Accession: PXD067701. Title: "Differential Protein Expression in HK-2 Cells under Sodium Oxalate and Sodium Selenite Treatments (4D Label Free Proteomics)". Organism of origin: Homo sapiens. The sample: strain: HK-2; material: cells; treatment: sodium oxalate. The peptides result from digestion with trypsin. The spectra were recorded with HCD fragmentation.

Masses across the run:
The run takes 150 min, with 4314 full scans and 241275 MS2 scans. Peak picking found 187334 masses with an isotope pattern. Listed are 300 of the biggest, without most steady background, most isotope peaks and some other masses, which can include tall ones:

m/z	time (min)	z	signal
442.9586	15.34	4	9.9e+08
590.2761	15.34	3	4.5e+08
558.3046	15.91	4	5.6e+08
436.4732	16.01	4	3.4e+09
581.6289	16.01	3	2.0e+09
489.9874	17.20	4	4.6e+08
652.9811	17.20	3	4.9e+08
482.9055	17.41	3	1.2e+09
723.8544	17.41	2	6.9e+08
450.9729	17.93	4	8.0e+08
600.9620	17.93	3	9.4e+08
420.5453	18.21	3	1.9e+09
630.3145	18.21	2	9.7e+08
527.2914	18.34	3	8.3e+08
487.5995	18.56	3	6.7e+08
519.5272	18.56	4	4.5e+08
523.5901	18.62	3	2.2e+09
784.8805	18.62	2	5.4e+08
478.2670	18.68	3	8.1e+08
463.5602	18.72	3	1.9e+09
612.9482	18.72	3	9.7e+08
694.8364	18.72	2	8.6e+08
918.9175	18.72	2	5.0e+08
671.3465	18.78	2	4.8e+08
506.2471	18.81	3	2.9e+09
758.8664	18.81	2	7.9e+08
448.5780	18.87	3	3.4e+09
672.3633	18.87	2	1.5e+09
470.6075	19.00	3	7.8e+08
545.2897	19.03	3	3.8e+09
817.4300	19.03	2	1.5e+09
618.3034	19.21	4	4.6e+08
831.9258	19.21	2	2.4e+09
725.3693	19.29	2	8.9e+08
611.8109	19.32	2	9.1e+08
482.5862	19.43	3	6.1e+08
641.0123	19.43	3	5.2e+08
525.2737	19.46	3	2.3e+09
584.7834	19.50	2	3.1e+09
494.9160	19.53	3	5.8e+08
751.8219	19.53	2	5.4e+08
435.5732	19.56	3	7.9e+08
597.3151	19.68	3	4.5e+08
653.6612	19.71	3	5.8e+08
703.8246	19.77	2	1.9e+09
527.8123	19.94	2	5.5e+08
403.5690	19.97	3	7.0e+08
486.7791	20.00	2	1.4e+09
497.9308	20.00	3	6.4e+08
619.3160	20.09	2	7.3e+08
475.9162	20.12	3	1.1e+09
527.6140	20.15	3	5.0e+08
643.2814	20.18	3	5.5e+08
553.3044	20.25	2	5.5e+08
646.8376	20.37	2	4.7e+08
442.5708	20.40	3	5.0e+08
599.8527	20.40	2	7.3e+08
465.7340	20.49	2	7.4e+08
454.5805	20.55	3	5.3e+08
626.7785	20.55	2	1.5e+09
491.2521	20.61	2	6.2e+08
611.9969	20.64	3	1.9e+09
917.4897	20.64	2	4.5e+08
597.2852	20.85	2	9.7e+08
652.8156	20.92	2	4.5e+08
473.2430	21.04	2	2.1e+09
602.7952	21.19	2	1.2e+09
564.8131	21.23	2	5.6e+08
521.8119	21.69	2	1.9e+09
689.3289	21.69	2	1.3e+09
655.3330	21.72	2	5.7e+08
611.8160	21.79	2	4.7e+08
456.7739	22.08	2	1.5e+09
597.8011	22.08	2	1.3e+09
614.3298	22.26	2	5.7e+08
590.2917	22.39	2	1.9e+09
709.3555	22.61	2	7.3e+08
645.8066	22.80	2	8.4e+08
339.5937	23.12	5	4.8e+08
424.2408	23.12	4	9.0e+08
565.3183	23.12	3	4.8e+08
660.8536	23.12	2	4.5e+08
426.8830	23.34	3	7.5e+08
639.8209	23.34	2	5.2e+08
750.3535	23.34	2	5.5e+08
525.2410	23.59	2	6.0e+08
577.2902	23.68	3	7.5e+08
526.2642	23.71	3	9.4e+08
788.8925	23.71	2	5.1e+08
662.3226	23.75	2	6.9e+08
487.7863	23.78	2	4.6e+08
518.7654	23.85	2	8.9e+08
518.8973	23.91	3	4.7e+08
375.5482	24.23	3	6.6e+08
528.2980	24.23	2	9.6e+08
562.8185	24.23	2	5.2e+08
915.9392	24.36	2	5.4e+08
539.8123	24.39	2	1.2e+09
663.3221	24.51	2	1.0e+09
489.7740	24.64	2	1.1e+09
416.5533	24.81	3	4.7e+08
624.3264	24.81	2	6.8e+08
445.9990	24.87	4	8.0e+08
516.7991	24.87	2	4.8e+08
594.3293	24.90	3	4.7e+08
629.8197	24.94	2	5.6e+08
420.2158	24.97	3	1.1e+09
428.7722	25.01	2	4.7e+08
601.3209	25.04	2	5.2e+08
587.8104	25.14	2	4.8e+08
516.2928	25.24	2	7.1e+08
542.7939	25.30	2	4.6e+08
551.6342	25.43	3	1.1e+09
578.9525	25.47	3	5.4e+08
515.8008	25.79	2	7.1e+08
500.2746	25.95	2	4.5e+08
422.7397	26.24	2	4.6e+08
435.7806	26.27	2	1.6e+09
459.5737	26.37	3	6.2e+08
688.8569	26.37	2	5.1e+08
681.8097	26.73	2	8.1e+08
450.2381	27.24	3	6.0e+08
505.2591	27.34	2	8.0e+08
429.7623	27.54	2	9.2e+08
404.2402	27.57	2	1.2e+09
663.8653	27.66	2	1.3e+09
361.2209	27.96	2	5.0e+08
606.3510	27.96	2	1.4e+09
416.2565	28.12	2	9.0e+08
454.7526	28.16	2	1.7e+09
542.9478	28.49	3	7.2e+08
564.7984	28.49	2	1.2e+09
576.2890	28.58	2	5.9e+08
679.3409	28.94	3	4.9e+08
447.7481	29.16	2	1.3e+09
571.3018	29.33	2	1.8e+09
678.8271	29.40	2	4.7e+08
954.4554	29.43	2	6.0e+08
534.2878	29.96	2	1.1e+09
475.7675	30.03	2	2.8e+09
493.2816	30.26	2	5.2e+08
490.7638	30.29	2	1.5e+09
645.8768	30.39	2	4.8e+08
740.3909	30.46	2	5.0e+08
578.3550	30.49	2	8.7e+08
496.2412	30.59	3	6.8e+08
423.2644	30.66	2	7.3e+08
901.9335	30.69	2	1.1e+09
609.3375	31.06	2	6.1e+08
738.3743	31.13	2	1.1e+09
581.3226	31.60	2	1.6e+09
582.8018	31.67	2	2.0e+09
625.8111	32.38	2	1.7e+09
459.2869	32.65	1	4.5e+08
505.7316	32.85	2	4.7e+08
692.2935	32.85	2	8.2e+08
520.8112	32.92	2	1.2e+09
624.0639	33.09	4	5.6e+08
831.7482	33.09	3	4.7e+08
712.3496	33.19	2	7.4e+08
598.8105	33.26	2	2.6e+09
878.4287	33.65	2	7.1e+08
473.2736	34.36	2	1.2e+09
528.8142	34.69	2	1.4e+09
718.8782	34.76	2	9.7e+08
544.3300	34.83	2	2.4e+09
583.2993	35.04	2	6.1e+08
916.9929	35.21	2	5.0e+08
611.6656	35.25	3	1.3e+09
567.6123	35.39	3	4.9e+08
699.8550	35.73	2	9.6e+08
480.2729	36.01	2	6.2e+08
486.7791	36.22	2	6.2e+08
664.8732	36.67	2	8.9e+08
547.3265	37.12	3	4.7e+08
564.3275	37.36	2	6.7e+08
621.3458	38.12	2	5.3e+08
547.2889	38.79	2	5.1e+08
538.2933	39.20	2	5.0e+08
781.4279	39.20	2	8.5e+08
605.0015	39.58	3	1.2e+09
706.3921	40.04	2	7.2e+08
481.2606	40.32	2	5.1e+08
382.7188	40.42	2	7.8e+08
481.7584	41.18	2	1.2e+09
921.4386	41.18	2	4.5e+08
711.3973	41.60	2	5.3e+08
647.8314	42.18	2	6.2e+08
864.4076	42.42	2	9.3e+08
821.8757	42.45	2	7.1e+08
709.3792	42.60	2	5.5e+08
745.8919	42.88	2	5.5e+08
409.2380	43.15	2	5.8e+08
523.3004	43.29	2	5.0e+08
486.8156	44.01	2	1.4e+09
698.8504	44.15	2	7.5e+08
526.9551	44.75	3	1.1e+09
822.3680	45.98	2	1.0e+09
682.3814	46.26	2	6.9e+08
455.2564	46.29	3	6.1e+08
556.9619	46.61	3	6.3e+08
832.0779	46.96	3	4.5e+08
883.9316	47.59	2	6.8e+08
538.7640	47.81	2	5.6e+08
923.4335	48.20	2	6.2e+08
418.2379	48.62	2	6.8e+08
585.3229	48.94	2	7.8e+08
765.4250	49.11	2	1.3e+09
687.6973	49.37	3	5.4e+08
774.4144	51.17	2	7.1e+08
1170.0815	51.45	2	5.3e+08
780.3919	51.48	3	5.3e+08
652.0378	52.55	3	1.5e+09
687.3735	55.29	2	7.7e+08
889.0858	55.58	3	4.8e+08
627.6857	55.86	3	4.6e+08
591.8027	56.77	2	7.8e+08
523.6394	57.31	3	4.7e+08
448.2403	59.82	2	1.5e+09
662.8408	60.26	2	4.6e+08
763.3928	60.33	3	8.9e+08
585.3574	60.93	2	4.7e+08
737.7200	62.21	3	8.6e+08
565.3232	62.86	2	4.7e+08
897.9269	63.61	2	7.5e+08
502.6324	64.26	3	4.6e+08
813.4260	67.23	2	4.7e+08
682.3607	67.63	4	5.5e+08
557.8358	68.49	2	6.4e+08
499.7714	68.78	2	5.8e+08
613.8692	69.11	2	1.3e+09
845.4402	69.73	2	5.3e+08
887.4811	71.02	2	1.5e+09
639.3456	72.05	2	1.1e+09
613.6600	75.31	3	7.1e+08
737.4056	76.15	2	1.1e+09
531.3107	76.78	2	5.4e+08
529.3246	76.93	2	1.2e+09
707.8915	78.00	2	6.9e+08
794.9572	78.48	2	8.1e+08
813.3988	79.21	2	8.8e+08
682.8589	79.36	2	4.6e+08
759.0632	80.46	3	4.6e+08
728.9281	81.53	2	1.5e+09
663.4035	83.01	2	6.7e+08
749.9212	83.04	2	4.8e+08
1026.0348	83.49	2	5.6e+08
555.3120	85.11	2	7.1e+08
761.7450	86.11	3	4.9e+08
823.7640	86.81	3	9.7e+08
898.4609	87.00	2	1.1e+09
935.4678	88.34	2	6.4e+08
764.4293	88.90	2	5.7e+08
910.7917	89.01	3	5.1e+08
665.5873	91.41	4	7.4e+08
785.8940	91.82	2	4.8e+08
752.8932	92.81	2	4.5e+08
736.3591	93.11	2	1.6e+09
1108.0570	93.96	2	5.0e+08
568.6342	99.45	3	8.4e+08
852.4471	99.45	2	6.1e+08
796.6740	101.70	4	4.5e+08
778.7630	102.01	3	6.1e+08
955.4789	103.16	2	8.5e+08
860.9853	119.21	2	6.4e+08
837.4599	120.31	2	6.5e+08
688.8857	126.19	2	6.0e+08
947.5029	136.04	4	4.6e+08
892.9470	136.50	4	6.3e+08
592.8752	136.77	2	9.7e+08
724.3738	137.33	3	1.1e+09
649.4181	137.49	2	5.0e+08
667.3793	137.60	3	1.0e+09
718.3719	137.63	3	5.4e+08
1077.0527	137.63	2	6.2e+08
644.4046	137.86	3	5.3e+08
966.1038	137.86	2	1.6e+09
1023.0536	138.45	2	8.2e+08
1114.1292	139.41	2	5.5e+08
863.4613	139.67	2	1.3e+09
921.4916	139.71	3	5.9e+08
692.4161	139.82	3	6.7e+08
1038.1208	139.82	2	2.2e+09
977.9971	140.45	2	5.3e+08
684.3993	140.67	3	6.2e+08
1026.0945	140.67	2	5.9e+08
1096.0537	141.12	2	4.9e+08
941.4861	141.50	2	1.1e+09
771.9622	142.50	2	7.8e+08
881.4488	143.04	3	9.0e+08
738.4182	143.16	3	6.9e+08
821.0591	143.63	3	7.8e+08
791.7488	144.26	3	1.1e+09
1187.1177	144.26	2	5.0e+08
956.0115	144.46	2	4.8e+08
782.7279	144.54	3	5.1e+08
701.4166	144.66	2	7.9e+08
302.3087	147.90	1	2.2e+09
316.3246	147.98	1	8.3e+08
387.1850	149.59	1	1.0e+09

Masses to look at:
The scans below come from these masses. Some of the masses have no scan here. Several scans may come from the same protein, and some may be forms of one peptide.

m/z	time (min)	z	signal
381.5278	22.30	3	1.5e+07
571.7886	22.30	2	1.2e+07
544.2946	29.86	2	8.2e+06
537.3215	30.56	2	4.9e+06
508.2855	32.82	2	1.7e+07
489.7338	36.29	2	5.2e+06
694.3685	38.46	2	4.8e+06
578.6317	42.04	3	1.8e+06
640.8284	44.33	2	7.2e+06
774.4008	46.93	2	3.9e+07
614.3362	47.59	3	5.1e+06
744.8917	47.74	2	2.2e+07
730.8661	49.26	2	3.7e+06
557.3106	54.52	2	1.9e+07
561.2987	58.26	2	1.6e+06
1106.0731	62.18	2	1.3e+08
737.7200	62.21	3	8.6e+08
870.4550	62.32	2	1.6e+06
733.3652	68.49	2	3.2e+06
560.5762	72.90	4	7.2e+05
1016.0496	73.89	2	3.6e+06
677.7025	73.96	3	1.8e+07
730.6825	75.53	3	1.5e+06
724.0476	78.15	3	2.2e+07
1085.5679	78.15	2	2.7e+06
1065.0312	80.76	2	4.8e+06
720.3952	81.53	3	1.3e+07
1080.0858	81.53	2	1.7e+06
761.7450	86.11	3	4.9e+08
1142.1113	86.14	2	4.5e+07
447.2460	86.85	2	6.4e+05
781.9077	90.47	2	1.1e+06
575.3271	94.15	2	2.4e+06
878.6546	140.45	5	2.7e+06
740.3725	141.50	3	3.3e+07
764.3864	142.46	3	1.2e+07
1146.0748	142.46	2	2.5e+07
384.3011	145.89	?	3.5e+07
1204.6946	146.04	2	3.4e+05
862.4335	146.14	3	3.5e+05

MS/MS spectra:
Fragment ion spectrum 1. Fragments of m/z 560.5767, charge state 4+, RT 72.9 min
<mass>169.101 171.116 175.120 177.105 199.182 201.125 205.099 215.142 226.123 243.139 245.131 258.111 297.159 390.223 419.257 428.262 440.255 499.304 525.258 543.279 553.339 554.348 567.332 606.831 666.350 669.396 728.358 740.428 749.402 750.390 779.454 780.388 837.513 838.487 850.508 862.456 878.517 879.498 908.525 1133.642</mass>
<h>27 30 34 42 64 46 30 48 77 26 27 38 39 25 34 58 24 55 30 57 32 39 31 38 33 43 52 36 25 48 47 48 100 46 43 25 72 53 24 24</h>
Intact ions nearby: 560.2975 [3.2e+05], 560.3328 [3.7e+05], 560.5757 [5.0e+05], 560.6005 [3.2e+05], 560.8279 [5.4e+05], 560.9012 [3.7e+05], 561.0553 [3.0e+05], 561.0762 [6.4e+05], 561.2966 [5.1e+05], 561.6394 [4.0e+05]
Ranked matches: {"AAGR(me2)GIPAGVPMPQAPAGLAGPVR": 0.35, "something unlisted": 0.65}
Source protein: Small nuclear ribonucleoprotein-associated proteins B and B' (SNRPB, P14678), if the peptide is right
Peak identities:
mz,ion
175.120,y1
390.223,b9 2+
419.257,y9 2+
428.262,y4
499.304,y5
554.348,b6
567.332,y12 2+
669.396,y7
740.428,y8
779.454,b9
862.456,b19-NH3 2+
878.517,b10
908.525,y10
1133.642,y12

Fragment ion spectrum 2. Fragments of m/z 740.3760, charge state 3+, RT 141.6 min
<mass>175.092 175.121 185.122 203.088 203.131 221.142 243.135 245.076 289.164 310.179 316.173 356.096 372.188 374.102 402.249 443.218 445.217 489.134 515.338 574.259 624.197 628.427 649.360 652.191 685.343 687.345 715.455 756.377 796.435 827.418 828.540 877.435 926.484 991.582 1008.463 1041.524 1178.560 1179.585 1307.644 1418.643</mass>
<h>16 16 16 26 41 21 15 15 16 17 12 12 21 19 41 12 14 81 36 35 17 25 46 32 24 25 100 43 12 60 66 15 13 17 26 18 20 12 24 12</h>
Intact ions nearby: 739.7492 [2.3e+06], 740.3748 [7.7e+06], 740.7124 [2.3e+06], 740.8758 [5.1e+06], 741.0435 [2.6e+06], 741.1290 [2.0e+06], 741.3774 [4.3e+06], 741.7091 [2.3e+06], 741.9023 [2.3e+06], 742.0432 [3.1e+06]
Ranked matches: {"AGYTDK(carb)VVIGMDVAASEFFR": 0.30, "(carb)-AGYTDKVVIGMDVAASEFFR": 0.05, "something unlisted": 0.65}
Source protein: Alpha-enolase (ENO1, P06733), if the peptide is right
Peak identities (best match):
mz,ion
175.121,y1
685.343,y5
756.377,y6
827.418,y7
926.484,y8
1041.524,y9

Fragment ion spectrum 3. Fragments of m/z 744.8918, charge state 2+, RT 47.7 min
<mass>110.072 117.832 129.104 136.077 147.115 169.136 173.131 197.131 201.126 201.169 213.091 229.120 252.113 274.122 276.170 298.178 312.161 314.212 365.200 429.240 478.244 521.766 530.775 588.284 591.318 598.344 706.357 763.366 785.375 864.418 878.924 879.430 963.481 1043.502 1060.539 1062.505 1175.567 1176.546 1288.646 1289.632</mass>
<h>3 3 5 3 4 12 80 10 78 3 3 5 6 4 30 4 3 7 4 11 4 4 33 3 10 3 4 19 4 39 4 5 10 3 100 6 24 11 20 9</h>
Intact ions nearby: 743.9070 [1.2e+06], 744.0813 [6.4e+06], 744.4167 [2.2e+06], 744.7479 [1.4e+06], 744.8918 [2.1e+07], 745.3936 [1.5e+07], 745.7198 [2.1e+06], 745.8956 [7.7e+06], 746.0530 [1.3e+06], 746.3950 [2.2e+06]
Ranked matches: {"TVLDPVTGDLSDTR": 0.99}
Source protein: Splicing factor 3B subunit 3 (SF3B3, Q15393)
Peak identities:
mz,ion
169.136,PV-CO internal
173.131,a2
197.131,PV internal
201.126,b2
213.091,DP internal
229.120,LD internal
276.170,y2
298.178,PVT internal
312.161,DPV internal
314.212,b3
429.240,b4
521.766,y10-H2O 2+
530.775,y10 2+
588.284,y11 2+
591.318,y5
763.366,y7
864.418,y8
963.481,y9
1043.502,y10-NH3
1060.539,y10
1175.567,y11
1288.646,y12

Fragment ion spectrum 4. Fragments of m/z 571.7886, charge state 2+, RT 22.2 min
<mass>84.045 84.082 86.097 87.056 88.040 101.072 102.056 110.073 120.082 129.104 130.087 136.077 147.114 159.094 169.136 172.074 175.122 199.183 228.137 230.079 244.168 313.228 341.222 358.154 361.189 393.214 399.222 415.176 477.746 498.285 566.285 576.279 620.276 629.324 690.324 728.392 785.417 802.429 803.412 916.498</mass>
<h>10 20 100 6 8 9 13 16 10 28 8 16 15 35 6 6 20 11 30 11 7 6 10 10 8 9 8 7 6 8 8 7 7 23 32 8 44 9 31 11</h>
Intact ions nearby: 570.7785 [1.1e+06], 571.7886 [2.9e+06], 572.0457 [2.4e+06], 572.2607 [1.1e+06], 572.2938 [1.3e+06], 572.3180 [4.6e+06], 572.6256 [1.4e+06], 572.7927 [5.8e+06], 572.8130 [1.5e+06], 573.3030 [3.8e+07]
Ranked matches: {"NGWGVMVSHR": 0.99}
Source protein: Alpha-enolase (ENO1, P06733) (or a close relative)
Peak identities:
mz,ion
87.056,a1
110.073,imm. H
159.094,imm. W
172.074,b2
175.122,y1
358.154,b3
393.214,y7 2+
415.176,b4
477.746,y8-NH3 2+
498.285,y4
629.324,y5
728.392,y6
785.417,y7

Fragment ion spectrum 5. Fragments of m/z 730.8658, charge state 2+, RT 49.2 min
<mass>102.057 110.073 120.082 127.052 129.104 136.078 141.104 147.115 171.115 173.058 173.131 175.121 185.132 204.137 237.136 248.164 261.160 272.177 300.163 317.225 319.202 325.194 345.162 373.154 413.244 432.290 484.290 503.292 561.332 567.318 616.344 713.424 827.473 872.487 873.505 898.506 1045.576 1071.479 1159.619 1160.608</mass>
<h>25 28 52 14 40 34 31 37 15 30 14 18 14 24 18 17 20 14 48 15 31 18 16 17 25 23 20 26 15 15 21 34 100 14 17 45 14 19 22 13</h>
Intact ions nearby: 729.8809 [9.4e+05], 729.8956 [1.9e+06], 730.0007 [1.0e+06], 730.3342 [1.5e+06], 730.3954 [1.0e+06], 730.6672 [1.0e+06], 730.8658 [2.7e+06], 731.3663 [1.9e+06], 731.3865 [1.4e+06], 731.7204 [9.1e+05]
Ranked matches: {"GDEGGFAPNILENK": 0.99}
Source protein: Alpha-enolase (ENO1, P06733)
Peak identities:
mz,ion
102.057,imm. E
120.082,imm. F
129.104,y1-H2O
147.115,y1
173.058,b2
261.160,y2
325.194,PNI internal
503.292,y4
567.318,PNILE internal
827.473,y7
898.506,y8
1045.576,y9
1159.619,y11

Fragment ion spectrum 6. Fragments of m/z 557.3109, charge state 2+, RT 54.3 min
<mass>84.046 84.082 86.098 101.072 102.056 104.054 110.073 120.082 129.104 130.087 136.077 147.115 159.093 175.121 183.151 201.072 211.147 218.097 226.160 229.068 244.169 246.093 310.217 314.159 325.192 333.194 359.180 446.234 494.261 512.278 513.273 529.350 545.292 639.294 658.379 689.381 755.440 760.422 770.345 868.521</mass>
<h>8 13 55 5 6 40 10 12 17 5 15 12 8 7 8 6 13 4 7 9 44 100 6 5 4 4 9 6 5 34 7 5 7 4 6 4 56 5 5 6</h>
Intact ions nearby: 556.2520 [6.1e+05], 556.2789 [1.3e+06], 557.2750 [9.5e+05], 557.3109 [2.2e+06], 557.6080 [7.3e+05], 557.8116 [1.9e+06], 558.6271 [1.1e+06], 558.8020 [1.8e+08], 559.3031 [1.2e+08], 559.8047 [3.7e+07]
Ranked matches: {"MNIPLVSDPK": 0.99}
Source protein: Peroxiredoxin-1 (PRDX1, Q06830)
Peak identities:
mz,ion
84.082,imm. K-NH3
86.098,imm. L/I
104.054,imm. M
129.104,y1-H2O
130.087,y1-NH3
147.115,y1
183.151,IP-CO internal
211.147,IP internal
218.097,a2
229.068,b2-NH3
244.169,y2
246.093,b2
310.217,PLV internal
325.192,NIP internal
359.180,b3
446.234,y4
512.278,PLVSD internal
545.292,y5
658.379,y6
755.440,y7
868.521,y8

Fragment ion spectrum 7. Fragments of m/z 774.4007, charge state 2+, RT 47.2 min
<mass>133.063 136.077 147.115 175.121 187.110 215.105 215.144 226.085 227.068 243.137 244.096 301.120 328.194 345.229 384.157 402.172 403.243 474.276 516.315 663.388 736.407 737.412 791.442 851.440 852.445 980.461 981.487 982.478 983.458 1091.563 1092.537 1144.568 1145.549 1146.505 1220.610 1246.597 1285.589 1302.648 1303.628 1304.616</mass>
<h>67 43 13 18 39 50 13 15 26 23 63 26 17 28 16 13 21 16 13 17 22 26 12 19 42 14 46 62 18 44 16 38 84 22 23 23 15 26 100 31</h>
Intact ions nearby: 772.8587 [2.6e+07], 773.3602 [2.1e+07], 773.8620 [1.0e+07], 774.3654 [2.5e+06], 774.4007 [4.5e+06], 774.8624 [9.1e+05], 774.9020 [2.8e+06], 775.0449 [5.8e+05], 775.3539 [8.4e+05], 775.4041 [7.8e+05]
Ranked matches: {"DVLEGNEQFINAAK": 0.99}
Source protein: Trypsin (P00761, Sus scrofa), a common contaminant
Peak identities:
mz,ion
147.115,y1
187.110,a2
215.105,b2
301.120,EGN internal
328.194,b3
516.315,y5
663.388,y6
791.442,y7
1091.563,y10
1145.549,b10
1220.610,y11

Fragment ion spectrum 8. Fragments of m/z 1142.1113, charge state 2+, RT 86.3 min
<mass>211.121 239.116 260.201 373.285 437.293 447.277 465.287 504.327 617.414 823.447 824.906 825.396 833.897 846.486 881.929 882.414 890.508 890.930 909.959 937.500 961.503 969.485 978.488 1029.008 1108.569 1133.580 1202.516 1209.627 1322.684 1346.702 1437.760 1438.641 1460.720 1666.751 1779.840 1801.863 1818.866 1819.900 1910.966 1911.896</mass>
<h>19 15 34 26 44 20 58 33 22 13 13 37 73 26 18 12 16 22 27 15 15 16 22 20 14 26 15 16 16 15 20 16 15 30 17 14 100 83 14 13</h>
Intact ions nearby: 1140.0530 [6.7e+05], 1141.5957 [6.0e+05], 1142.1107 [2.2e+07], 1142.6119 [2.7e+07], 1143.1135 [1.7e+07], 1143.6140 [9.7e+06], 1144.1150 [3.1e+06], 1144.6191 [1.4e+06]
Ranked matches: {"IITHPNFNGNTLDNDIMLIK": 0.99}
Source protein: Trypsin (P00761, Sus scrofa), a common contaminant
Peak identities:
mz,ion
211.121,TH-CO internal
239.116,TH internal
260.201,y2
373.285,y3
447.277,b4-H2O
465.287,b4
504.327,y4
617.414,y5
823.447,b7
824.906,b15-H2O 2+
825.396,b15-NH3 2+
833.897,b15 2+
846.486,y7
881.929,b16-NH3 2+
909.959,y16 2+
937.500,b8
961.503,y8
969.485,y17-H2O 2+
978.488,y17 2+
1029.008,y18 2+
1108.569,b10
1133.580,parent-NH3 2+
1322.684,b12
1346.702,y12
1460.720,y13
1666.751,b15
1779.840,b16
1801.863,y16-NH3

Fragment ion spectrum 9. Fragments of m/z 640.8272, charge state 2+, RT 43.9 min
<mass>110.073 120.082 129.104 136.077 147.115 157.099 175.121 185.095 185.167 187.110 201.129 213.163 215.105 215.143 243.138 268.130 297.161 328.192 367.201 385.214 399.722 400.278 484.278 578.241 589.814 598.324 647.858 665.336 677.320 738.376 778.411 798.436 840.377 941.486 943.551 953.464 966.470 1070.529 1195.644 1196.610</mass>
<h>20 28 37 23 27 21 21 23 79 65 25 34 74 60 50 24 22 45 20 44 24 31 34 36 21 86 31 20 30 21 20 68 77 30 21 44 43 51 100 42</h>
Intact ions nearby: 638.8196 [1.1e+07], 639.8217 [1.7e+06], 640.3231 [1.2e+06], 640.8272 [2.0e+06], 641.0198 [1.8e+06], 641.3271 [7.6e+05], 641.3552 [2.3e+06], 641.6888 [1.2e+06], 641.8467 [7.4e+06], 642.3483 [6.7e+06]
Ranked matches: {"DVIIYVGC(cam)GER": 0.99}
Source protein: V-type proton ATPase catalytic subunit A (ATP6V1A, P38606)
Peak identities:
mz,ion
136.077,imm. Y
175.121,y1
187.110,a2
215.105,b2
328.192,b3
578.241,y5
840.377,y7
953.464,y8

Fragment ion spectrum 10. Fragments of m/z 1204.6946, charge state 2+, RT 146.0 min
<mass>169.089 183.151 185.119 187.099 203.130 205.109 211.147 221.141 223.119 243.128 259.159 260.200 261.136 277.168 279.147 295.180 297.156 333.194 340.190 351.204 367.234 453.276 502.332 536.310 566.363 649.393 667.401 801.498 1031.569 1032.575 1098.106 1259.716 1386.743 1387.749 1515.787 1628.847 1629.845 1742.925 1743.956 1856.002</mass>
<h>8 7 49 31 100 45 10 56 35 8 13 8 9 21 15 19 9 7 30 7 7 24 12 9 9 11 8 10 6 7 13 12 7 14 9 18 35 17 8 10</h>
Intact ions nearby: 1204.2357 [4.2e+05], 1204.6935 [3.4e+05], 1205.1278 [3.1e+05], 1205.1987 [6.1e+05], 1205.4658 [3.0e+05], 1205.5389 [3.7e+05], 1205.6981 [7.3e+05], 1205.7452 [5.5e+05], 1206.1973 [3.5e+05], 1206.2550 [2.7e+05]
Ranked matches: {"TLPLELINQQNLTEWIEILK": 0.80, "something unlisted": 0.20}
Source protein: Importin-7 (IPO7, O95373), if the peptide is right
Peak identities:
mz,ion
260.200,y2
502.332,y4
536.310,b5-H2O
649.393,b6-H2O
667.401,b6
801.498,y6
1031.569,y8
1032.575,y8 13C
1386.743,y11
1628.847,y13
1629.845,y13 13C

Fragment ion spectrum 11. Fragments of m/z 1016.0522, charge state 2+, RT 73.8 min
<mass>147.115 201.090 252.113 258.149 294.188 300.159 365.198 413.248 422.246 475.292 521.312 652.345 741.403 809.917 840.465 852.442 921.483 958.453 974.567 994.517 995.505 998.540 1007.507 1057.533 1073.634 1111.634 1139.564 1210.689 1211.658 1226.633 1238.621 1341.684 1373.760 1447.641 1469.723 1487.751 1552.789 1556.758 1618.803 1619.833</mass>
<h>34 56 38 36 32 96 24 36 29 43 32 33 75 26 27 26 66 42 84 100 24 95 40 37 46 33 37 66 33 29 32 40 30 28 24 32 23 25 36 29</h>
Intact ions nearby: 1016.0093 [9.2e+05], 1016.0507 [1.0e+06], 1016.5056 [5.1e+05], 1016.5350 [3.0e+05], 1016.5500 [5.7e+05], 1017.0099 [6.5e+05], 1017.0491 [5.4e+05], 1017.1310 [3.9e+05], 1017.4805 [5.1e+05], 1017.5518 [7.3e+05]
Ranked matches: {"AEVIMNYHVGETVLSLQK": 0.99}
Source protein: Splicing factor 3B subunit 3 (SF3B3, Q15393)
Peak identities:
mz,ion
147.115,y1
201.090,b2
258.149,y2-NH3
300.159,b3
413.248,b4
475.292,y4
809.917,y14 2+
958.453,b8
974.567,y9
1057.533,b9
1073.634,y10
1210.689,y11
1373.760,y12

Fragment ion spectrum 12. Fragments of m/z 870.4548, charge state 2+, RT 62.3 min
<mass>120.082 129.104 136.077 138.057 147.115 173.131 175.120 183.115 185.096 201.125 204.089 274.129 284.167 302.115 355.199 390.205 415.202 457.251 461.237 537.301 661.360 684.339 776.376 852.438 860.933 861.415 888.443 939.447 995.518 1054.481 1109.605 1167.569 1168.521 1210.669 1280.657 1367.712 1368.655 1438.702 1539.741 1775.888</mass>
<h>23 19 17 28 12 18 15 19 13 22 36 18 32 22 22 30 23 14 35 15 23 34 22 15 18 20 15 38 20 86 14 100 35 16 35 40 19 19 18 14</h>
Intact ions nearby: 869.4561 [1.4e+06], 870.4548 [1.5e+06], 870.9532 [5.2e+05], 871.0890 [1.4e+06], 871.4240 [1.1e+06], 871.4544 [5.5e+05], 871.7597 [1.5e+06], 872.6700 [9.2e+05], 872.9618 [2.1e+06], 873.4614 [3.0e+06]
Ranked matches: {"VTTASLLDYDTVAGADK": 0.99}
Source protein: Splicing factor 3B subunit 3 (SF3B3, Q15393)
Peak identities:
mz,ion
129.104,y1-H2O
136.077,imm. Y
147.115,y1
173.131,a2
183.115,b2-H2O
201.125,b2
284.167,b3-H2O
355.199,b4-H2O
390.205,y4
461.237,y5
661.360,y7
684.339,y13 2+
776.376,y8
939.447,y9
1054.481,y10
1167.569,y11
1280.657,y12
1438.702,y14
1539.741,y15

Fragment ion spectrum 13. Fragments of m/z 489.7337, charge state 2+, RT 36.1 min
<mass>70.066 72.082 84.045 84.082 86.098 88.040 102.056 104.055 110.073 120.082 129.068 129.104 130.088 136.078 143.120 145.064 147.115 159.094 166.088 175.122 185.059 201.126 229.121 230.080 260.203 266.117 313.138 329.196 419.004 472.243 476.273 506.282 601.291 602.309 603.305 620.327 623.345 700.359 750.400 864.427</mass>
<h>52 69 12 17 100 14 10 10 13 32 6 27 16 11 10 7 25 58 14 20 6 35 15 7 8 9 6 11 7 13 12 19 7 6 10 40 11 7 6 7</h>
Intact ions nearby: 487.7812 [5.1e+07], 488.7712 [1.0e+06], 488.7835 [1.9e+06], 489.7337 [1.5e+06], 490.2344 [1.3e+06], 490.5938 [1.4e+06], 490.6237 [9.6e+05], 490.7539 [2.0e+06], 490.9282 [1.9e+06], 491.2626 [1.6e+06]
Ranked matches: {"DGWNSMIR": 0.60, "something unlisted": 0.40}
Source protein: Phosphatidylinositol-3-phosphatase SAC1 (SACM1L, Q9NTJ5), if the peptide is right
Peak identities:
mz,ion
86.098,imm. L/I
88.040,a1
104.055,imm. M
145.064,a2
159.094,imm. W
175.122,y1
506.282,y4
602.309,y5-H2O
620.327,y5

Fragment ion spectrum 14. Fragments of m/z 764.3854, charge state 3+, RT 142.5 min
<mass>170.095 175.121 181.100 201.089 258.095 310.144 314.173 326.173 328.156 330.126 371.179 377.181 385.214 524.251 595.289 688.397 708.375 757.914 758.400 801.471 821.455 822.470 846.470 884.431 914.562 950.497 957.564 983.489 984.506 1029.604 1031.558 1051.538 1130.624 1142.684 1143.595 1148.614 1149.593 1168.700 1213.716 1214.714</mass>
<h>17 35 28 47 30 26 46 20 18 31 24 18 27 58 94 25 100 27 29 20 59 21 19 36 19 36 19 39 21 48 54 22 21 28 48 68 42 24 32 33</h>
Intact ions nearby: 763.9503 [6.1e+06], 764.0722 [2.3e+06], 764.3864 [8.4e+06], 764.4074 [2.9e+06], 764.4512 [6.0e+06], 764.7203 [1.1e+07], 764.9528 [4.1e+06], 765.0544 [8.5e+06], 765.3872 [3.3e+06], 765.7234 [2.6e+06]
Ranked matches: {"YPLDFTFVC(cam)PTEIIAFSDR": 0.99}
Source protein: Peroxiredoxin-1 (PRDX1, Q06830)
Peak identities:
mz,ion
175.121,y1
258.095,C(cam)P internal
310.144,PTE-H2O internal
326.173,PLD internal
328.156,PTE internal
377.181,y3
524.251,y4
595.289,y5
708.375,y6
821.455,y7
884.431,b7
950.497,y8
983.489,b8
1051.538,y9
1148.614,y10

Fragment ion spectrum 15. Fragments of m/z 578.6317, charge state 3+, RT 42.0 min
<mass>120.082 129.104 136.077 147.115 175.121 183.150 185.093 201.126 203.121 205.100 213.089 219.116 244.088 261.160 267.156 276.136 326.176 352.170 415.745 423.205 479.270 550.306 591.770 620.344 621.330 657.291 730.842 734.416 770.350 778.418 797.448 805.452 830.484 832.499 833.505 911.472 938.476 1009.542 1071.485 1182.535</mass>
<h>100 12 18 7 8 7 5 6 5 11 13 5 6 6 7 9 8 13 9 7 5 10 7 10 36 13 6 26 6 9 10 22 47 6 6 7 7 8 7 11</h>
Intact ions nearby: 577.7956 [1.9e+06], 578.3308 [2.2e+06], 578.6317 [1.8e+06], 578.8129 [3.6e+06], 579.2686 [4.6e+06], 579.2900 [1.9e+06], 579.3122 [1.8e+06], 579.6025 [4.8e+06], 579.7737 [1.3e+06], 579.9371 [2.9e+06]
Ranked matches: {"FEEHVQSVDIAAFNK": 0.99}
Source protein: Elongation factor 1-delta (EEF1D, P29692)
Peak identities:
mz,ion
120.082,imm. F
129.104,y1-H2O
147.115,y1
261.160,y2
479.270,y4
550.306,y5
770.350,b6
778.418,y7
1071.485,b9
Probably mixed in: FGFAIGSQTTK (2+, m/z 578.81): b2 205.100, b3 352.170, b4 423.205, y6 621.330, y7 734.416, y8 805.452, y10 1009.542

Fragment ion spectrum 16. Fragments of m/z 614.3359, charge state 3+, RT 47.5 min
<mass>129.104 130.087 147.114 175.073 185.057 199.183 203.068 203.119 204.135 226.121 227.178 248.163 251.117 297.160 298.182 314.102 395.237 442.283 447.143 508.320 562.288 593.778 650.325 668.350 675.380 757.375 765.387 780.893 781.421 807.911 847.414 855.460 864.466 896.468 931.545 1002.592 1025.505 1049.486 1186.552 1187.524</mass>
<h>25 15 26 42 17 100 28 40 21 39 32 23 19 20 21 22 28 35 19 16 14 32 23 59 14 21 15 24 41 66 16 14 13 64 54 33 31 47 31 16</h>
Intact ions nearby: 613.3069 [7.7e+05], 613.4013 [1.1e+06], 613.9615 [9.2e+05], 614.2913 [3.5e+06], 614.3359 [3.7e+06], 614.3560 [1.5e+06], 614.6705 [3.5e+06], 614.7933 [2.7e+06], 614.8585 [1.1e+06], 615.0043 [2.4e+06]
Ranked matches: {"LLTTILHSDGDLTEQGK": 0.99}
Source protein: Sister chromatid cohesion protein PDS5 homolog B (PDS5B, Q9NTI5)
Peak identities:
mz,ion
129.104,y1-H2O
130.087,y1-NH3
147.114,y1
199.183,a2
204.135,y2
227.178,b2
562.288,y5
593.778,y11 2+
650.325,y12 2+
675.380,y6
757.375,y14 2+
807.911,y15 2+
847.414,y8
855.460,y16-H2O 2+
864.466,y16 2+
1049.486,y10
1186.552,y11

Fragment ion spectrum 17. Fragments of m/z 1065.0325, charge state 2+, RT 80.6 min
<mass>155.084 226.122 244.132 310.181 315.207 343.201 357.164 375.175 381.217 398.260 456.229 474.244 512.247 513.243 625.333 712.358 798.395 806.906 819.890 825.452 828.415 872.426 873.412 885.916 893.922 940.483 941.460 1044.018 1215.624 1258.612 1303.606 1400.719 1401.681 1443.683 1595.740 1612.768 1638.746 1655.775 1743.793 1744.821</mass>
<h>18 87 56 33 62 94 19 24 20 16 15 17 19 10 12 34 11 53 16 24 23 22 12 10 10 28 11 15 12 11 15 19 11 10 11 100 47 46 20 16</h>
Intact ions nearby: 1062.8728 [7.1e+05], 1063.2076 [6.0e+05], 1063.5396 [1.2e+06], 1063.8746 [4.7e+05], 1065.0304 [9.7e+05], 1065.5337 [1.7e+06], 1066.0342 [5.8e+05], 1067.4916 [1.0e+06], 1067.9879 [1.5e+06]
Ranked matches: not identified

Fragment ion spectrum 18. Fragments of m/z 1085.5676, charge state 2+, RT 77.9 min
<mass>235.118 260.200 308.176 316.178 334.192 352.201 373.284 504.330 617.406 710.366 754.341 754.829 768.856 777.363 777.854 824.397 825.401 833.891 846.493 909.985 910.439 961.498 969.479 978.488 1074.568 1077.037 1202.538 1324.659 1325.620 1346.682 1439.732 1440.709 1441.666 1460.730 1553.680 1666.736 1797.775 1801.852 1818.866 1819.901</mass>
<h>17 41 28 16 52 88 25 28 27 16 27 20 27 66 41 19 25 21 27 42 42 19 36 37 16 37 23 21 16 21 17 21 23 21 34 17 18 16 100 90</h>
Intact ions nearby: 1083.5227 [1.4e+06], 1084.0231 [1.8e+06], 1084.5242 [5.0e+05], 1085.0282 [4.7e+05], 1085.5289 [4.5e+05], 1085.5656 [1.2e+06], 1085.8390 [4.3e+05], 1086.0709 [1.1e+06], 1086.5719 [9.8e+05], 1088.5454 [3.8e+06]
Compared with scan 8, the neutral mass is about 113.09 Da lighter. Recurring here: scan 8's y2, y3, y4, y5, y8, y12, y13 and y17 2+. Shifted by that mass, divided by the ion's charge: that scan's b4 to 352.201 (b3 here), b7 to 710.366 (b6 here), b8 to 824.397 (b7 here), b15 to 1553.680 (b14 here), b15 2+ to 777.363 (b14 2+ here).
Ranked matches: {"ITHPNFNGNTLDNDIMLIK": 0.99}
Source protein: Trypsin (P00761, Sus scrofa), a common contaminant
Peak identities:
mz,ion
235.118,HP internal
260.200,y2
334.192,b3-H2O
352.201,b3
373.284,y3
504.330,y4
617.406,y5
710.366,b6
777.363,b14 2+
824.397,b7
833.891,b15 2+
961.498,y8
969.479,y17-H2O 2+
978.488,y17 2+
1074.568,y9
1077.037,parent-NH3 2+
1346.682,y12
1460.730,y13
1553.680,b14
1801.852,y16-NH3

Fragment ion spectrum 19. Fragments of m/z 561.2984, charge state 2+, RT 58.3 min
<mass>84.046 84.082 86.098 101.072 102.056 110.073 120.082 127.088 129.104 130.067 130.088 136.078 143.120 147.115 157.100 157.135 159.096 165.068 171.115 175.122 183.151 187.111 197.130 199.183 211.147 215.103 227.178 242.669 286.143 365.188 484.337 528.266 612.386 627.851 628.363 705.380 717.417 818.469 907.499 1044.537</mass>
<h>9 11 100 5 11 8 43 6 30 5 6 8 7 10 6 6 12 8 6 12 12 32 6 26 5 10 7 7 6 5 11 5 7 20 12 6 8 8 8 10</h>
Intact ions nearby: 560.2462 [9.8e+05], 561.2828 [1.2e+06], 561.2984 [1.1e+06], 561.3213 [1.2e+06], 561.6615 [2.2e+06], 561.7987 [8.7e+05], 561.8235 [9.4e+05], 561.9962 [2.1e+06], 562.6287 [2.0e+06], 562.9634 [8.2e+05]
Ranked matches: {"DVAMNIIMSK": 0.30, "something unlisted": 0.70}
Source protein: Sister chromatid cohesion protein PDS5 homolog B (PDS5B, Q9NTI5), if the peptide is right
Peak identities:
mz,ion
84.082,imm. K-NH3
86.098,imm. L/I
129.104,y1-H2O
130.088,y1-NH3
147.115,y1
187.111,a2
215.103,b2
286.143,b3
365.188,y3

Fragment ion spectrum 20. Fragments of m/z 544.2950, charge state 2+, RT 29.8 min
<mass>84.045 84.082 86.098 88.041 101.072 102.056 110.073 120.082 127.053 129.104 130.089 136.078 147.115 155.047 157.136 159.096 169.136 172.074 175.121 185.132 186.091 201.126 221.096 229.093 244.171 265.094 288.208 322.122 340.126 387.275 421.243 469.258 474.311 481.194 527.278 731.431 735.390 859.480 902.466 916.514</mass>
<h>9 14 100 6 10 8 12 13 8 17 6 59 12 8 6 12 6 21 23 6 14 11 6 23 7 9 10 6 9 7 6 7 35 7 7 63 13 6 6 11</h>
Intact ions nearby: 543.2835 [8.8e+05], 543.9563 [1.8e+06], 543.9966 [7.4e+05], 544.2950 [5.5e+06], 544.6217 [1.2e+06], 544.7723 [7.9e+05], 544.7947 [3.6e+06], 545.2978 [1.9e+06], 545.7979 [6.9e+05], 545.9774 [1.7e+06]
Ranked matches: {"GNGQWASVIR": 0.99}
Source protein: Splicing factor 3B subunit 3 (SF3B3, Q15393)
Peak identities:
mz,ion
84.045,imm. Q-NH3
86.098,imm. L/I
101.072,imm. Q
155.047,b2-NH3
159.096,imm. W
172.074,b2
175.121,y1
186.091,GQ internal
229.093,b3
288.208,y2
340.126,b4-NH3
387.275,y3
421.243,y7-H2O 2+
474.311,y4
731.431,y6
859.480,y7
916.514,y8

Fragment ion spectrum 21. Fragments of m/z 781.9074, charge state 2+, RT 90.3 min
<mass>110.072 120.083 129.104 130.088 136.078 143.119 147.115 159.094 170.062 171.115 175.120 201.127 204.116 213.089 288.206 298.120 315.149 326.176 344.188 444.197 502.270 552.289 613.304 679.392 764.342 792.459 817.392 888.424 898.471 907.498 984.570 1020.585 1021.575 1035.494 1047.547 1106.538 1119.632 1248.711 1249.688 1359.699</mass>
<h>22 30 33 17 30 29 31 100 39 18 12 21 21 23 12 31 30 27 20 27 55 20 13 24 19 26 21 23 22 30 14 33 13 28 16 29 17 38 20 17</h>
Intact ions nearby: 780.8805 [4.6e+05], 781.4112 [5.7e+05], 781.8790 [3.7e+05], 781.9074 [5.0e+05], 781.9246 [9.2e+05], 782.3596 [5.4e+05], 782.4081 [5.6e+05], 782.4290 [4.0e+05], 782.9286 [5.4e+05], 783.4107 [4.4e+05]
Ranked matches: {"ETIIAFAWEPNGSK": 0.99}
Source protein: Eukaryotic translation initiation factor 3 subunit B (EIF3B, P55884)
Peak identities:
mz,ion
120.083,imm. F
129.104,y1-H2O
130.088,y1-NH3
147.115,y1
159.094,imm. W
213.089,b2-H2O
326.176,b3-H2O
344.188,b3
502.270,y5
613.304,y6-H2O
817.392,y7
888.424,y8
1035.494,y9
1106.538,y10

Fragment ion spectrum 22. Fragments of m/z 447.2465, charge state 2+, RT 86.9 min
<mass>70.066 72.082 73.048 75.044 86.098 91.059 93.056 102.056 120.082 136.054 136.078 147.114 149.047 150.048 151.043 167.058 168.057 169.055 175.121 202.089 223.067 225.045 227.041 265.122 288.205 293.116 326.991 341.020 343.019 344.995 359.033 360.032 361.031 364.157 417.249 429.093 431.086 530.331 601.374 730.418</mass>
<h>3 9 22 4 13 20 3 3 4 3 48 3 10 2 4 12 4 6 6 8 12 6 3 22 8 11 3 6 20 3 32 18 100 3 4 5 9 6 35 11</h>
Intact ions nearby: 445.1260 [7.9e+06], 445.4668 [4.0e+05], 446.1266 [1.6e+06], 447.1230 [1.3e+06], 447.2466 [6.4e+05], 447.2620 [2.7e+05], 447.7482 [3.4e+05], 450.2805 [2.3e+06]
Ranked matches: {"YEALELR": 0.99}
Source protein: Alpha-enolase (ENO1, P06733) (or a close relative)
Peak identities:
mz,ion
86.098,imm. L/I
102.056,imm. E
136.078,imm. Y
175.121,y1
265.122,a2
288.205,y2
293.116,b2
364.157,b3
417.249,y3
530.331,y4
601.374,y5
730.418,y6

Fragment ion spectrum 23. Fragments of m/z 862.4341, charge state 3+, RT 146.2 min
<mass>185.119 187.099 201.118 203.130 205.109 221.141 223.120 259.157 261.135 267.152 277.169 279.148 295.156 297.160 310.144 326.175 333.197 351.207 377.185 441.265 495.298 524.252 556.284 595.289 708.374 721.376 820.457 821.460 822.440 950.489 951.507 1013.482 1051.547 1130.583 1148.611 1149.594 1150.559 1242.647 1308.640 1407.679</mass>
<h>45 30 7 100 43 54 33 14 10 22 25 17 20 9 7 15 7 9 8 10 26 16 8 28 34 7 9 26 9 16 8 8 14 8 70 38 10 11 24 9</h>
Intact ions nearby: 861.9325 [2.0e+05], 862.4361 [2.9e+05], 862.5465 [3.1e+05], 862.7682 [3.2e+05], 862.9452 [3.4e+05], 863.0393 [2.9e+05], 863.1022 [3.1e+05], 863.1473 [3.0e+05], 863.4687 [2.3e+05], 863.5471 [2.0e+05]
Against scan 14, the neutral mass is about 294.15 Da heavier. The peaks in common include scan 14's y3, y4, y5, y6, y7, y8, y9 and y10.
Ranked matches: {"FFYPLDFTFVC(cam)PTEIIAFSDR": 0.99}
Source protein: Peroxiredoxin-1 (PRDX1, Q06830)
Peak identities:
mz,ion
267.152,a2
326.175,PLD internal
377.185,y3
524.252,y4
595.289,y5
708.374,y6
821.460,y7
950.489,y8
1013.482,b8-H2O
1051.547,y9
1130.583,y10-H2O
1148.611,y10
1308.640,y11

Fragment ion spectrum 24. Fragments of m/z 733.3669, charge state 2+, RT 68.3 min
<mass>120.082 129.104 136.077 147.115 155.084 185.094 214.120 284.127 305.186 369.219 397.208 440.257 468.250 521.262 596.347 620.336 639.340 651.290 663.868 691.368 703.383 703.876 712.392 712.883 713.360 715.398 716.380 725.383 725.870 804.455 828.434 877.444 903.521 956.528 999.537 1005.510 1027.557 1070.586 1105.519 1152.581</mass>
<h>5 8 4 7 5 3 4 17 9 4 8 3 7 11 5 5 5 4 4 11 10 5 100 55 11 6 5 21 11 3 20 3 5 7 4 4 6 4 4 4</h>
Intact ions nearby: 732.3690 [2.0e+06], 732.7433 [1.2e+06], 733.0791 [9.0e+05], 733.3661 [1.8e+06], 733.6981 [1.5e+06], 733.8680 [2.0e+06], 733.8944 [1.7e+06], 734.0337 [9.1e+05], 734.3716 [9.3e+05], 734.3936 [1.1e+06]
Ranked matches: {"SPEFQEMSLLER": 0.55, "something unlisted": 0.45}
Source protein: Phosphatidylinositol-3-phosphatase SAC1 (SACM1L, Q9NTJ5), if the peptide is right
Peak identities:
mz,ion
120.082,imm. F
185.094,b2
877.444,y7
1005.510,y8
1152.581,y9

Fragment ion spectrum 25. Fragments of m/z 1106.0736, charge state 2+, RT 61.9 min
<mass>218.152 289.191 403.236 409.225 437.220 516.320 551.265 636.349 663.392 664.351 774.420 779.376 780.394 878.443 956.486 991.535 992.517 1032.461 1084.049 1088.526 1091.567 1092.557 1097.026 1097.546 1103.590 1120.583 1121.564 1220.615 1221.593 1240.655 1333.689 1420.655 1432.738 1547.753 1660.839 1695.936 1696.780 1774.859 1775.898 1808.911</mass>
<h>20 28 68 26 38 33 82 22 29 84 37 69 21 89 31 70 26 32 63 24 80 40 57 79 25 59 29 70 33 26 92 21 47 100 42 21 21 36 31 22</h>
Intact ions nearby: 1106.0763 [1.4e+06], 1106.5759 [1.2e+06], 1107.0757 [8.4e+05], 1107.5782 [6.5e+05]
Relative to scan 7, the neutral mass is about 663.35 Da heavier. The peaks in common include scan 7's y5, y6, y10 and y11. Moved by the same mass: scan 7's b2 to 878.443 (b8 here), b3 to 991.535 (b9 here), b10 to 1808.911 (b16 here).
Ranked matches: {"LGEHNIDVLEGNEQFINAAK": 0.99}
Source protein: Trypsin (P00761, Sus scrofa), a common contaminant
Peak identities:
mz,ion
218.152,y2
289.191,y3
403.236,y4
409.225,a4
437.220,b4
516.320,y5
551.265,b5
663.392,y6
664.351,b6
774.420,y7-NH3
779.376,b7
878.443,b8
956.486,y17 2+
991.535,b9
1091.567,y10
1097.546,parent-NH3 2+
1120.583,b10
1220.615,y11
1333.689,y12
1432.738,y13
1808.911,b16

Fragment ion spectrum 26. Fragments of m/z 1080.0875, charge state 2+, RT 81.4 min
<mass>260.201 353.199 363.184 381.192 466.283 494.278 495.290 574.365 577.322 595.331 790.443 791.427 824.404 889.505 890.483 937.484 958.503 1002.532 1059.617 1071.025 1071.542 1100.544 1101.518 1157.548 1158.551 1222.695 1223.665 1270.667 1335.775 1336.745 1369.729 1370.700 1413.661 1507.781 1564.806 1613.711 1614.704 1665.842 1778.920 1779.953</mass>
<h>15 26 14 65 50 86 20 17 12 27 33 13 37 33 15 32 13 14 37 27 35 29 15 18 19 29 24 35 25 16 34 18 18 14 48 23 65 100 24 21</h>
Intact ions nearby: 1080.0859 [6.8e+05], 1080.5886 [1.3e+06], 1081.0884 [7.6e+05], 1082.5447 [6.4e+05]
Ranked matches: {"VGSHITGGDIYGIVSENSLIK": 0.99}
Source protein: V-type proton ATPase catalytic subunit A (ATP6V1A, P38606)
Peak identities:
mz,ion
260.201,y2
353.199,a4
363.184,b4-H2O
381.192,b4
466.283,a5
494.278,b5
574.365,y5
577.322,b6-H2O
595.331,b6
790.443,y7
824.404,b9
889.505,y8
937.484,b10
958.503,y18 2+
1059.617,y10
1071.542,parent-NH3 2+
1100.544,b11
1157.548,b12
1158.551,b12 13C
1222.695,y11
1270.667,b13
1335.775,y12
1369.729,b14
1507.781,y14
1564.806,y15
1665.842,y16
1778.920,y17

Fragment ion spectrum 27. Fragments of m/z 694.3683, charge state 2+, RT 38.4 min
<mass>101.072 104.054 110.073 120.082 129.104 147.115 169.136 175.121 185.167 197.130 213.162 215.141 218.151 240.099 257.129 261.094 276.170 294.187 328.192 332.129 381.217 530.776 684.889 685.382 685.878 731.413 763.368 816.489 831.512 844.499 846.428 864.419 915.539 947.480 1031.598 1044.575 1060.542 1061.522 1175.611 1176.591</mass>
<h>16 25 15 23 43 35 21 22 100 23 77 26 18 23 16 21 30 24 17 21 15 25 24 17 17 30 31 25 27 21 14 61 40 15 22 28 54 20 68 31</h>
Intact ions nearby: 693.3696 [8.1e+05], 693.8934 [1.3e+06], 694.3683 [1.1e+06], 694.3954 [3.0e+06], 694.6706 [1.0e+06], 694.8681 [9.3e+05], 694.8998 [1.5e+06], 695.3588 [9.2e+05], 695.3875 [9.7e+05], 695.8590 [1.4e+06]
Relative to scan 3, the neutral mass is about 101.05 Da lighter. Shared peaks include scan 3's y2, y7, y8, y10 and y10 2+. Moved by the same mass: scan 3's b3 to 213.162 (b2 here), b4 to 328.192 (b3 here).
Ranked matches: {"VLDPVTGDLSDTR": 0.99}
Source protein: Splicing factor 3B subunit 3 (SF3B3, Q15393)
Peak identities:
mz,ion
175.121,y1
185.167,a2
213.162,b2
276.170,y2
328.192,b3
530.776,y10 2+
763.368,y7
864.419,y8
1060.542,y10

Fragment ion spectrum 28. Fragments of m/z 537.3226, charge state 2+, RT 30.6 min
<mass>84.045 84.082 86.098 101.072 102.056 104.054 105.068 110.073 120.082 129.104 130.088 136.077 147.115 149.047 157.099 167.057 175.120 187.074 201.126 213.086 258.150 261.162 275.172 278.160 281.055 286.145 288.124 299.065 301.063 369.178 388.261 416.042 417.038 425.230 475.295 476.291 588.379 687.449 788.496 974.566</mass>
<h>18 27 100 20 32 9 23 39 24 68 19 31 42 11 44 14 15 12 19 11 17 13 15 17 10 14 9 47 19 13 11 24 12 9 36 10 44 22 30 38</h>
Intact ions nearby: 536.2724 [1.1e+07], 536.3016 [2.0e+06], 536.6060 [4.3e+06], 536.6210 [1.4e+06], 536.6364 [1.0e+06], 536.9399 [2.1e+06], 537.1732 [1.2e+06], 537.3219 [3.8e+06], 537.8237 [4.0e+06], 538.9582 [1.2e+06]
Compared with scan 11, the neutral mass is about 957.46 Da lighter. Shared peaks include scan 11's y1, y4 and y9.
Ranked matches: {"VGETVLSLQK": 0.99}
Source protein: Splicing factor 3B subunit 3 (SF3B3, Q15393)
Peak identities:
mz,ion
84.045,imm. E-H2O
84.082,imm. K-NH3
86.098,imm. L/I
101.072,imm. Q
102.056,imm. E
129.104,a2
130.088,y1-NH3
147.115,y1
157.099,b2
187.074,GE internal
201.126,TV internal
258.150,a3
275.172,y2
286.145,b3
288.124,GET internal
369.178,b4-H2O
388.261,y3
475.295,y4
588.379,y5
687.449,y6
788.496,y7
974.566,y9

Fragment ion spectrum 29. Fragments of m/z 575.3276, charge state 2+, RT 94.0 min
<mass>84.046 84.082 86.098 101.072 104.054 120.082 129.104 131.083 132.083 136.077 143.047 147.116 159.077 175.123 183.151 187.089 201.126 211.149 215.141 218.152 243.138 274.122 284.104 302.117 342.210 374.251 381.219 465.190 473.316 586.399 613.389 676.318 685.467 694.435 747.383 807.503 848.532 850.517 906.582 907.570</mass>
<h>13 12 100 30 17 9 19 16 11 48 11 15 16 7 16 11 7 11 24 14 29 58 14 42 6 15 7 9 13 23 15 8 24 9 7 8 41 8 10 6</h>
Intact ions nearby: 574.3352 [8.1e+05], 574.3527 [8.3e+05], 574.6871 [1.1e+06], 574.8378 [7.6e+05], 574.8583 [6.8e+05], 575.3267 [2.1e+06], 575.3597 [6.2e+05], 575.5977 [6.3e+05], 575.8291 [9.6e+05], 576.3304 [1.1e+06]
Ranked matches: {"DWYVLVGVAK": 0.99}
Source protein: Splicing factor 3B subunit 3 (SF3B3, Q15393)
Peak identities:
mz,ion
84.082,imm. K-NH3
86.098,imm. L/I
129.104,y1-H2O
136.077,imm. Y
147.116,y1
201.126,y2-NH3
218.152,y2
274.122,a2
284.104,b2-H2O
302.117,b2
473.316,y5
586.399,y6
685.467,y7
848.532,y8

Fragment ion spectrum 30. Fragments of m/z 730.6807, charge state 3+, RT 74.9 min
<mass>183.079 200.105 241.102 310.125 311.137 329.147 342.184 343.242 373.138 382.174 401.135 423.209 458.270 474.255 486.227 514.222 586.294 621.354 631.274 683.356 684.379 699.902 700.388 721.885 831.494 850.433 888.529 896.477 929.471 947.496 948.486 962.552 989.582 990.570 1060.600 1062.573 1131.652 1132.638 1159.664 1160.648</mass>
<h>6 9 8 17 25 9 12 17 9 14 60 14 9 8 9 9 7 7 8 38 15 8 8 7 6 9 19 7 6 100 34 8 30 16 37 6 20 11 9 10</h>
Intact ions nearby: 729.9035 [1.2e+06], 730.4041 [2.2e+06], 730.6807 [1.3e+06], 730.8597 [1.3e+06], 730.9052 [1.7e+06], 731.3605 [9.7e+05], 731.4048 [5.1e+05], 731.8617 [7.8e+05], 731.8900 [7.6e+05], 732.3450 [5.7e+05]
Ranked matches: {"EMSADVVC(cam)MSLANVPPGEQR": 0.60, "something unlisted": 0.40}
Source protein: Splicing factor 3B subunit 3 (SF3B3, Q15393), if the peptide is right
Peak identities:
mz,ion
342.184,y6 2+
586.294,y5
683.356,y6
1062.573,y10-H2O

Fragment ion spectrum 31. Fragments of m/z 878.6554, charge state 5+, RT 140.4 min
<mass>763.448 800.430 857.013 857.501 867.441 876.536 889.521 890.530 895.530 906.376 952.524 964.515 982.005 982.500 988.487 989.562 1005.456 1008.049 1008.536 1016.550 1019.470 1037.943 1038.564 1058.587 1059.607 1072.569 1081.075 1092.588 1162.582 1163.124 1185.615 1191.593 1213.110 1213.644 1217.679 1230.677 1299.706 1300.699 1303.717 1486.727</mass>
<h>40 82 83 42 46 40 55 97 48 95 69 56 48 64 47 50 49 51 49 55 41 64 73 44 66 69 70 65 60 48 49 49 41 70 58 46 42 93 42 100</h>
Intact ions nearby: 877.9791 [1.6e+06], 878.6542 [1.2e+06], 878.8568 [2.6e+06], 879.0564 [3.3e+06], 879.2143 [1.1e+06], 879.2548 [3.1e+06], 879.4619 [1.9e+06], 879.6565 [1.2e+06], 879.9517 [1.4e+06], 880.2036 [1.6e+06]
Ranked matches: {"LQIQC(cam)VVEDDKVGTDLLEEEITKFEEHVQSVDIAAFNK": 0.60, "something unlisted": 0.40}
Source protein: Elongation factor 1-delta (EEF1D, P29692), if the peptide is right
Peak identities:
mz,ion
867.441,y15 2+
964.515,y9
982.005,y17 2+
982.500,y17 2+ 13C
1092.588,y10

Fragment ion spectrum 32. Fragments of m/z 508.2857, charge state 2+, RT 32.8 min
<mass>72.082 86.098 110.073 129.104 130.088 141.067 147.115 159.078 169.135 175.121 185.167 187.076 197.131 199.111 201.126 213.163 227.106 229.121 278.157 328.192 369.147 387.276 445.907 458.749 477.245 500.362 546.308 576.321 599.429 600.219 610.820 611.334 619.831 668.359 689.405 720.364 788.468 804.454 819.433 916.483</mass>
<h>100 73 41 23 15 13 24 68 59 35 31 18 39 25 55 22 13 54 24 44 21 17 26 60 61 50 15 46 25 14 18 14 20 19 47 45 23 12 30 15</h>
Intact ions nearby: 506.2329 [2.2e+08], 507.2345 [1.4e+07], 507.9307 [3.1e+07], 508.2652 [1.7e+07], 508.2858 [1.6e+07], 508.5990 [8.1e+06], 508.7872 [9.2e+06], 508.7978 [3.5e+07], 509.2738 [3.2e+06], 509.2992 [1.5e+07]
Ranked matches: {"VPVDVVEMK": 0.99}
Source protein: Eukaryotic translation initiation factor 3 subunit B (EIF3B, P55884)
Peak identities:
mz,ion
72.082,imm. V
129.104,y1-H2O
130.088,y1-NH3
147.115,y1
169.135,a2
197.131,b2
278.157,y2
328.192,VVE internal
458.749,y8 2+
720.364,y6
819.433,y7
916.483,y8

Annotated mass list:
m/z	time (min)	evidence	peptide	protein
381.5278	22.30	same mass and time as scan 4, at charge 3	NGWGVMVSHR	ENO1 (or a close relative)
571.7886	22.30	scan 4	NGWGVMVSHR	ENO1 (or a close relative)
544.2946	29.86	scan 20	GNGQWASVIR	SF3B3
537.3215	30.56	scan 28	VGETVLSLQK	SF3B3
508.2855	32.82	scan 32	VPVDVVEMK	EIF3B
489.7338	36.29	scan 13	DGWNSMIR (uncertain)	SACM1L, if the peptide is right
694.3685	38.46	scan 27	VLDPVTGDLSDTR	SF3B3
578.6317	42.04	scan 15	FEEHVQSVDIAAFNK	EEF1D
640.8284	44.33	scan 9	DVIIYVGC(cam)GER	ATP6V1A
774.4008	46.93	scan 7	DVLEGNEQFINAAK	Trypsin (P00761) of Sus scrofa, a contaminant
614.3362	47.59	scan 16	LLTTILHSDGDLTEQGK	PDS5B
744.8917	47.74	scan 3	TVLDPVTGDLSDTR	SF3B3
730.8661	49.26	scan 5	GDEGGFAPNILENK	ENO1
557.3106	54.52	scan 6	MNIPLVSDPK	PRDX1
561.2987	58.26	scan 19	DVAMNIIMSK (only a guess)	PDS5B, if the peptide is right
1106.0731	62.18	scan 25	LGEHNIDVLEGNEQFINAAK	Trypsin (P00761) of Sus scrofa, a contaminant
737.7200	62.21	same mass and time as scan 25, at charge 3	LGEHNIDVLEGNEQFINAAK	Trypsin (P00761) of Sus scrofa, a contaminant
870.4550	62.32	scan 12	VTTASLLDYDTVAGADK	SF3B3
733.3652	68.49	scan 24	SPEFQEMSLLER (uncertain)	SACM1L, if the peptide is right
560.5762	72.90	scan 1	AAGR(me2)GIPAGVPMPQAPAGLAGPVR (only a guess)	SNRPB, if the peptide is right
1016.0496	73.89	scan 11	AEVIMNYHVGETVLSLQK	SF3B3
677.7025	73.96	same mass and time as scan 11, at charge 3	AEVIMNYHVGETVLSLQK	SF3B3
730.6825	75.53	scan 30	EMSADVVC(cam)MSLANVPPGEQR (uncertain)	SF3B3, if the peptide is right
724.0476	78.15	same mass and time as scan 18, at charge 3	ITHPNFNGNTLDNDIMLIK	Trypsin (P00761) of Sus scrofa, a contaminant
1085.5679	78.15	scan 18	ITHPNFNGNTLDNDIMLIK	Trypsin (P00761) of Sus scrofa, a contaminant
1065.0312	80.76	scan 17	not assigned	-
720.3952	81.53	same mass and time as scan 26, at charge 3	VGSHITGGDIYGIVSENSLIK	ATP6V1A
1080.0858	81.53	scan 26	VGSHITGGDIYGIVSENSLIK	ATP6V1A
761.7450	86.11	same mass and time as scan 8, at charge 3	IITHPNFNGNTLDNDIMLIK	Trypsin (P00761) of Sus scrofa, a contaminant
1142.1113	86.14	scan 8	IITHPNFNGNTLDNDIMLIK	Trypsin (P00761) of Sus scrofa, a contaminant
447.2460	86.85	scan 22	YEALELR	ENO1 (or a close relative)
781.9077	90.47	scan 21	ETIIAFAWEPNGSK	EIF3B
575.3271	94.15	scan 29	DWYVLVGVAK	SF3B3
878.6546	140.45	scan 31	LQIQC(cam)VVEDDKVGTDLLEEEITKFEEHVQSVDIAAFNK (uncertain)	EEF1D, if the peptide is right
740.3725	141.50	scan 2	AGYTDK(carb)VVIGMDVAASEFFR (only a guess)	ENO1, if the peptide is right
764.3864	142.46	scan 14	YPLDFTFVC(cam)PTEIIAFSDR	PRDX1
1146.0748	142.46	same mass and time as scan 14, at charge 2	YPLDFTFVC(cam)PTEIIAFSDR	PRDX1
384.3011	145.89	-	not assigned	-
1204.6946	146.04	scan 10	TLPLELINQQNLTEWIEILK (uncertain)	IPO7, if the peptide is right
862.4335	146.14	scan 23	FFYPLDFTFVC(cam)PTEIIAFSDR	PRDX1

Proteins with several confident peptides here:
- Scans 3, 11, 12, 20, 27, 28 and 29: 7 peptides of Splicing factor 3B subunit 3 (SF3B3, Q15393). These scans cover residues 677-690, 858-867, 902-911, 1033-1049 and 1089-1106 of its 1217 residues. Scan 30 may belong here too.
- Scans 4, 5 and 22: 3 peptides of Alpha-enolase (ENO1, P06733). These scans cover residues 44-50, 208-221 and 363-372 of its 434 residues. 2 of the peptides could also come from a close relative. Scan 2 may belong here too.
- Scans 6, 14 and 23: 3 peptides of Peroxiredoxin-1 (PRDX1, Q06830). These scans cover residues 42-62 and 100-109 of its 199 residues.
- Scans 7, 8, 18 and 25: 4 peptides of Trypsin (P00761, Sus scrofa), a common contaminant. These scans cover residues 58-97 of its 231 residues.
- Scans 9 and 26: 2 peptides of V-type proton ATPase catalytic subunit A (ATP6V1A, P38606). These scans cover residues 143-163 and 270-280 of its 617 residues.
- Scans 21 and 32: 2 peptides of Eukaryotic translation initiation factor 3 subunit B (EIF3B, P55884). These scans cover residues 554-576 of its 814 residues.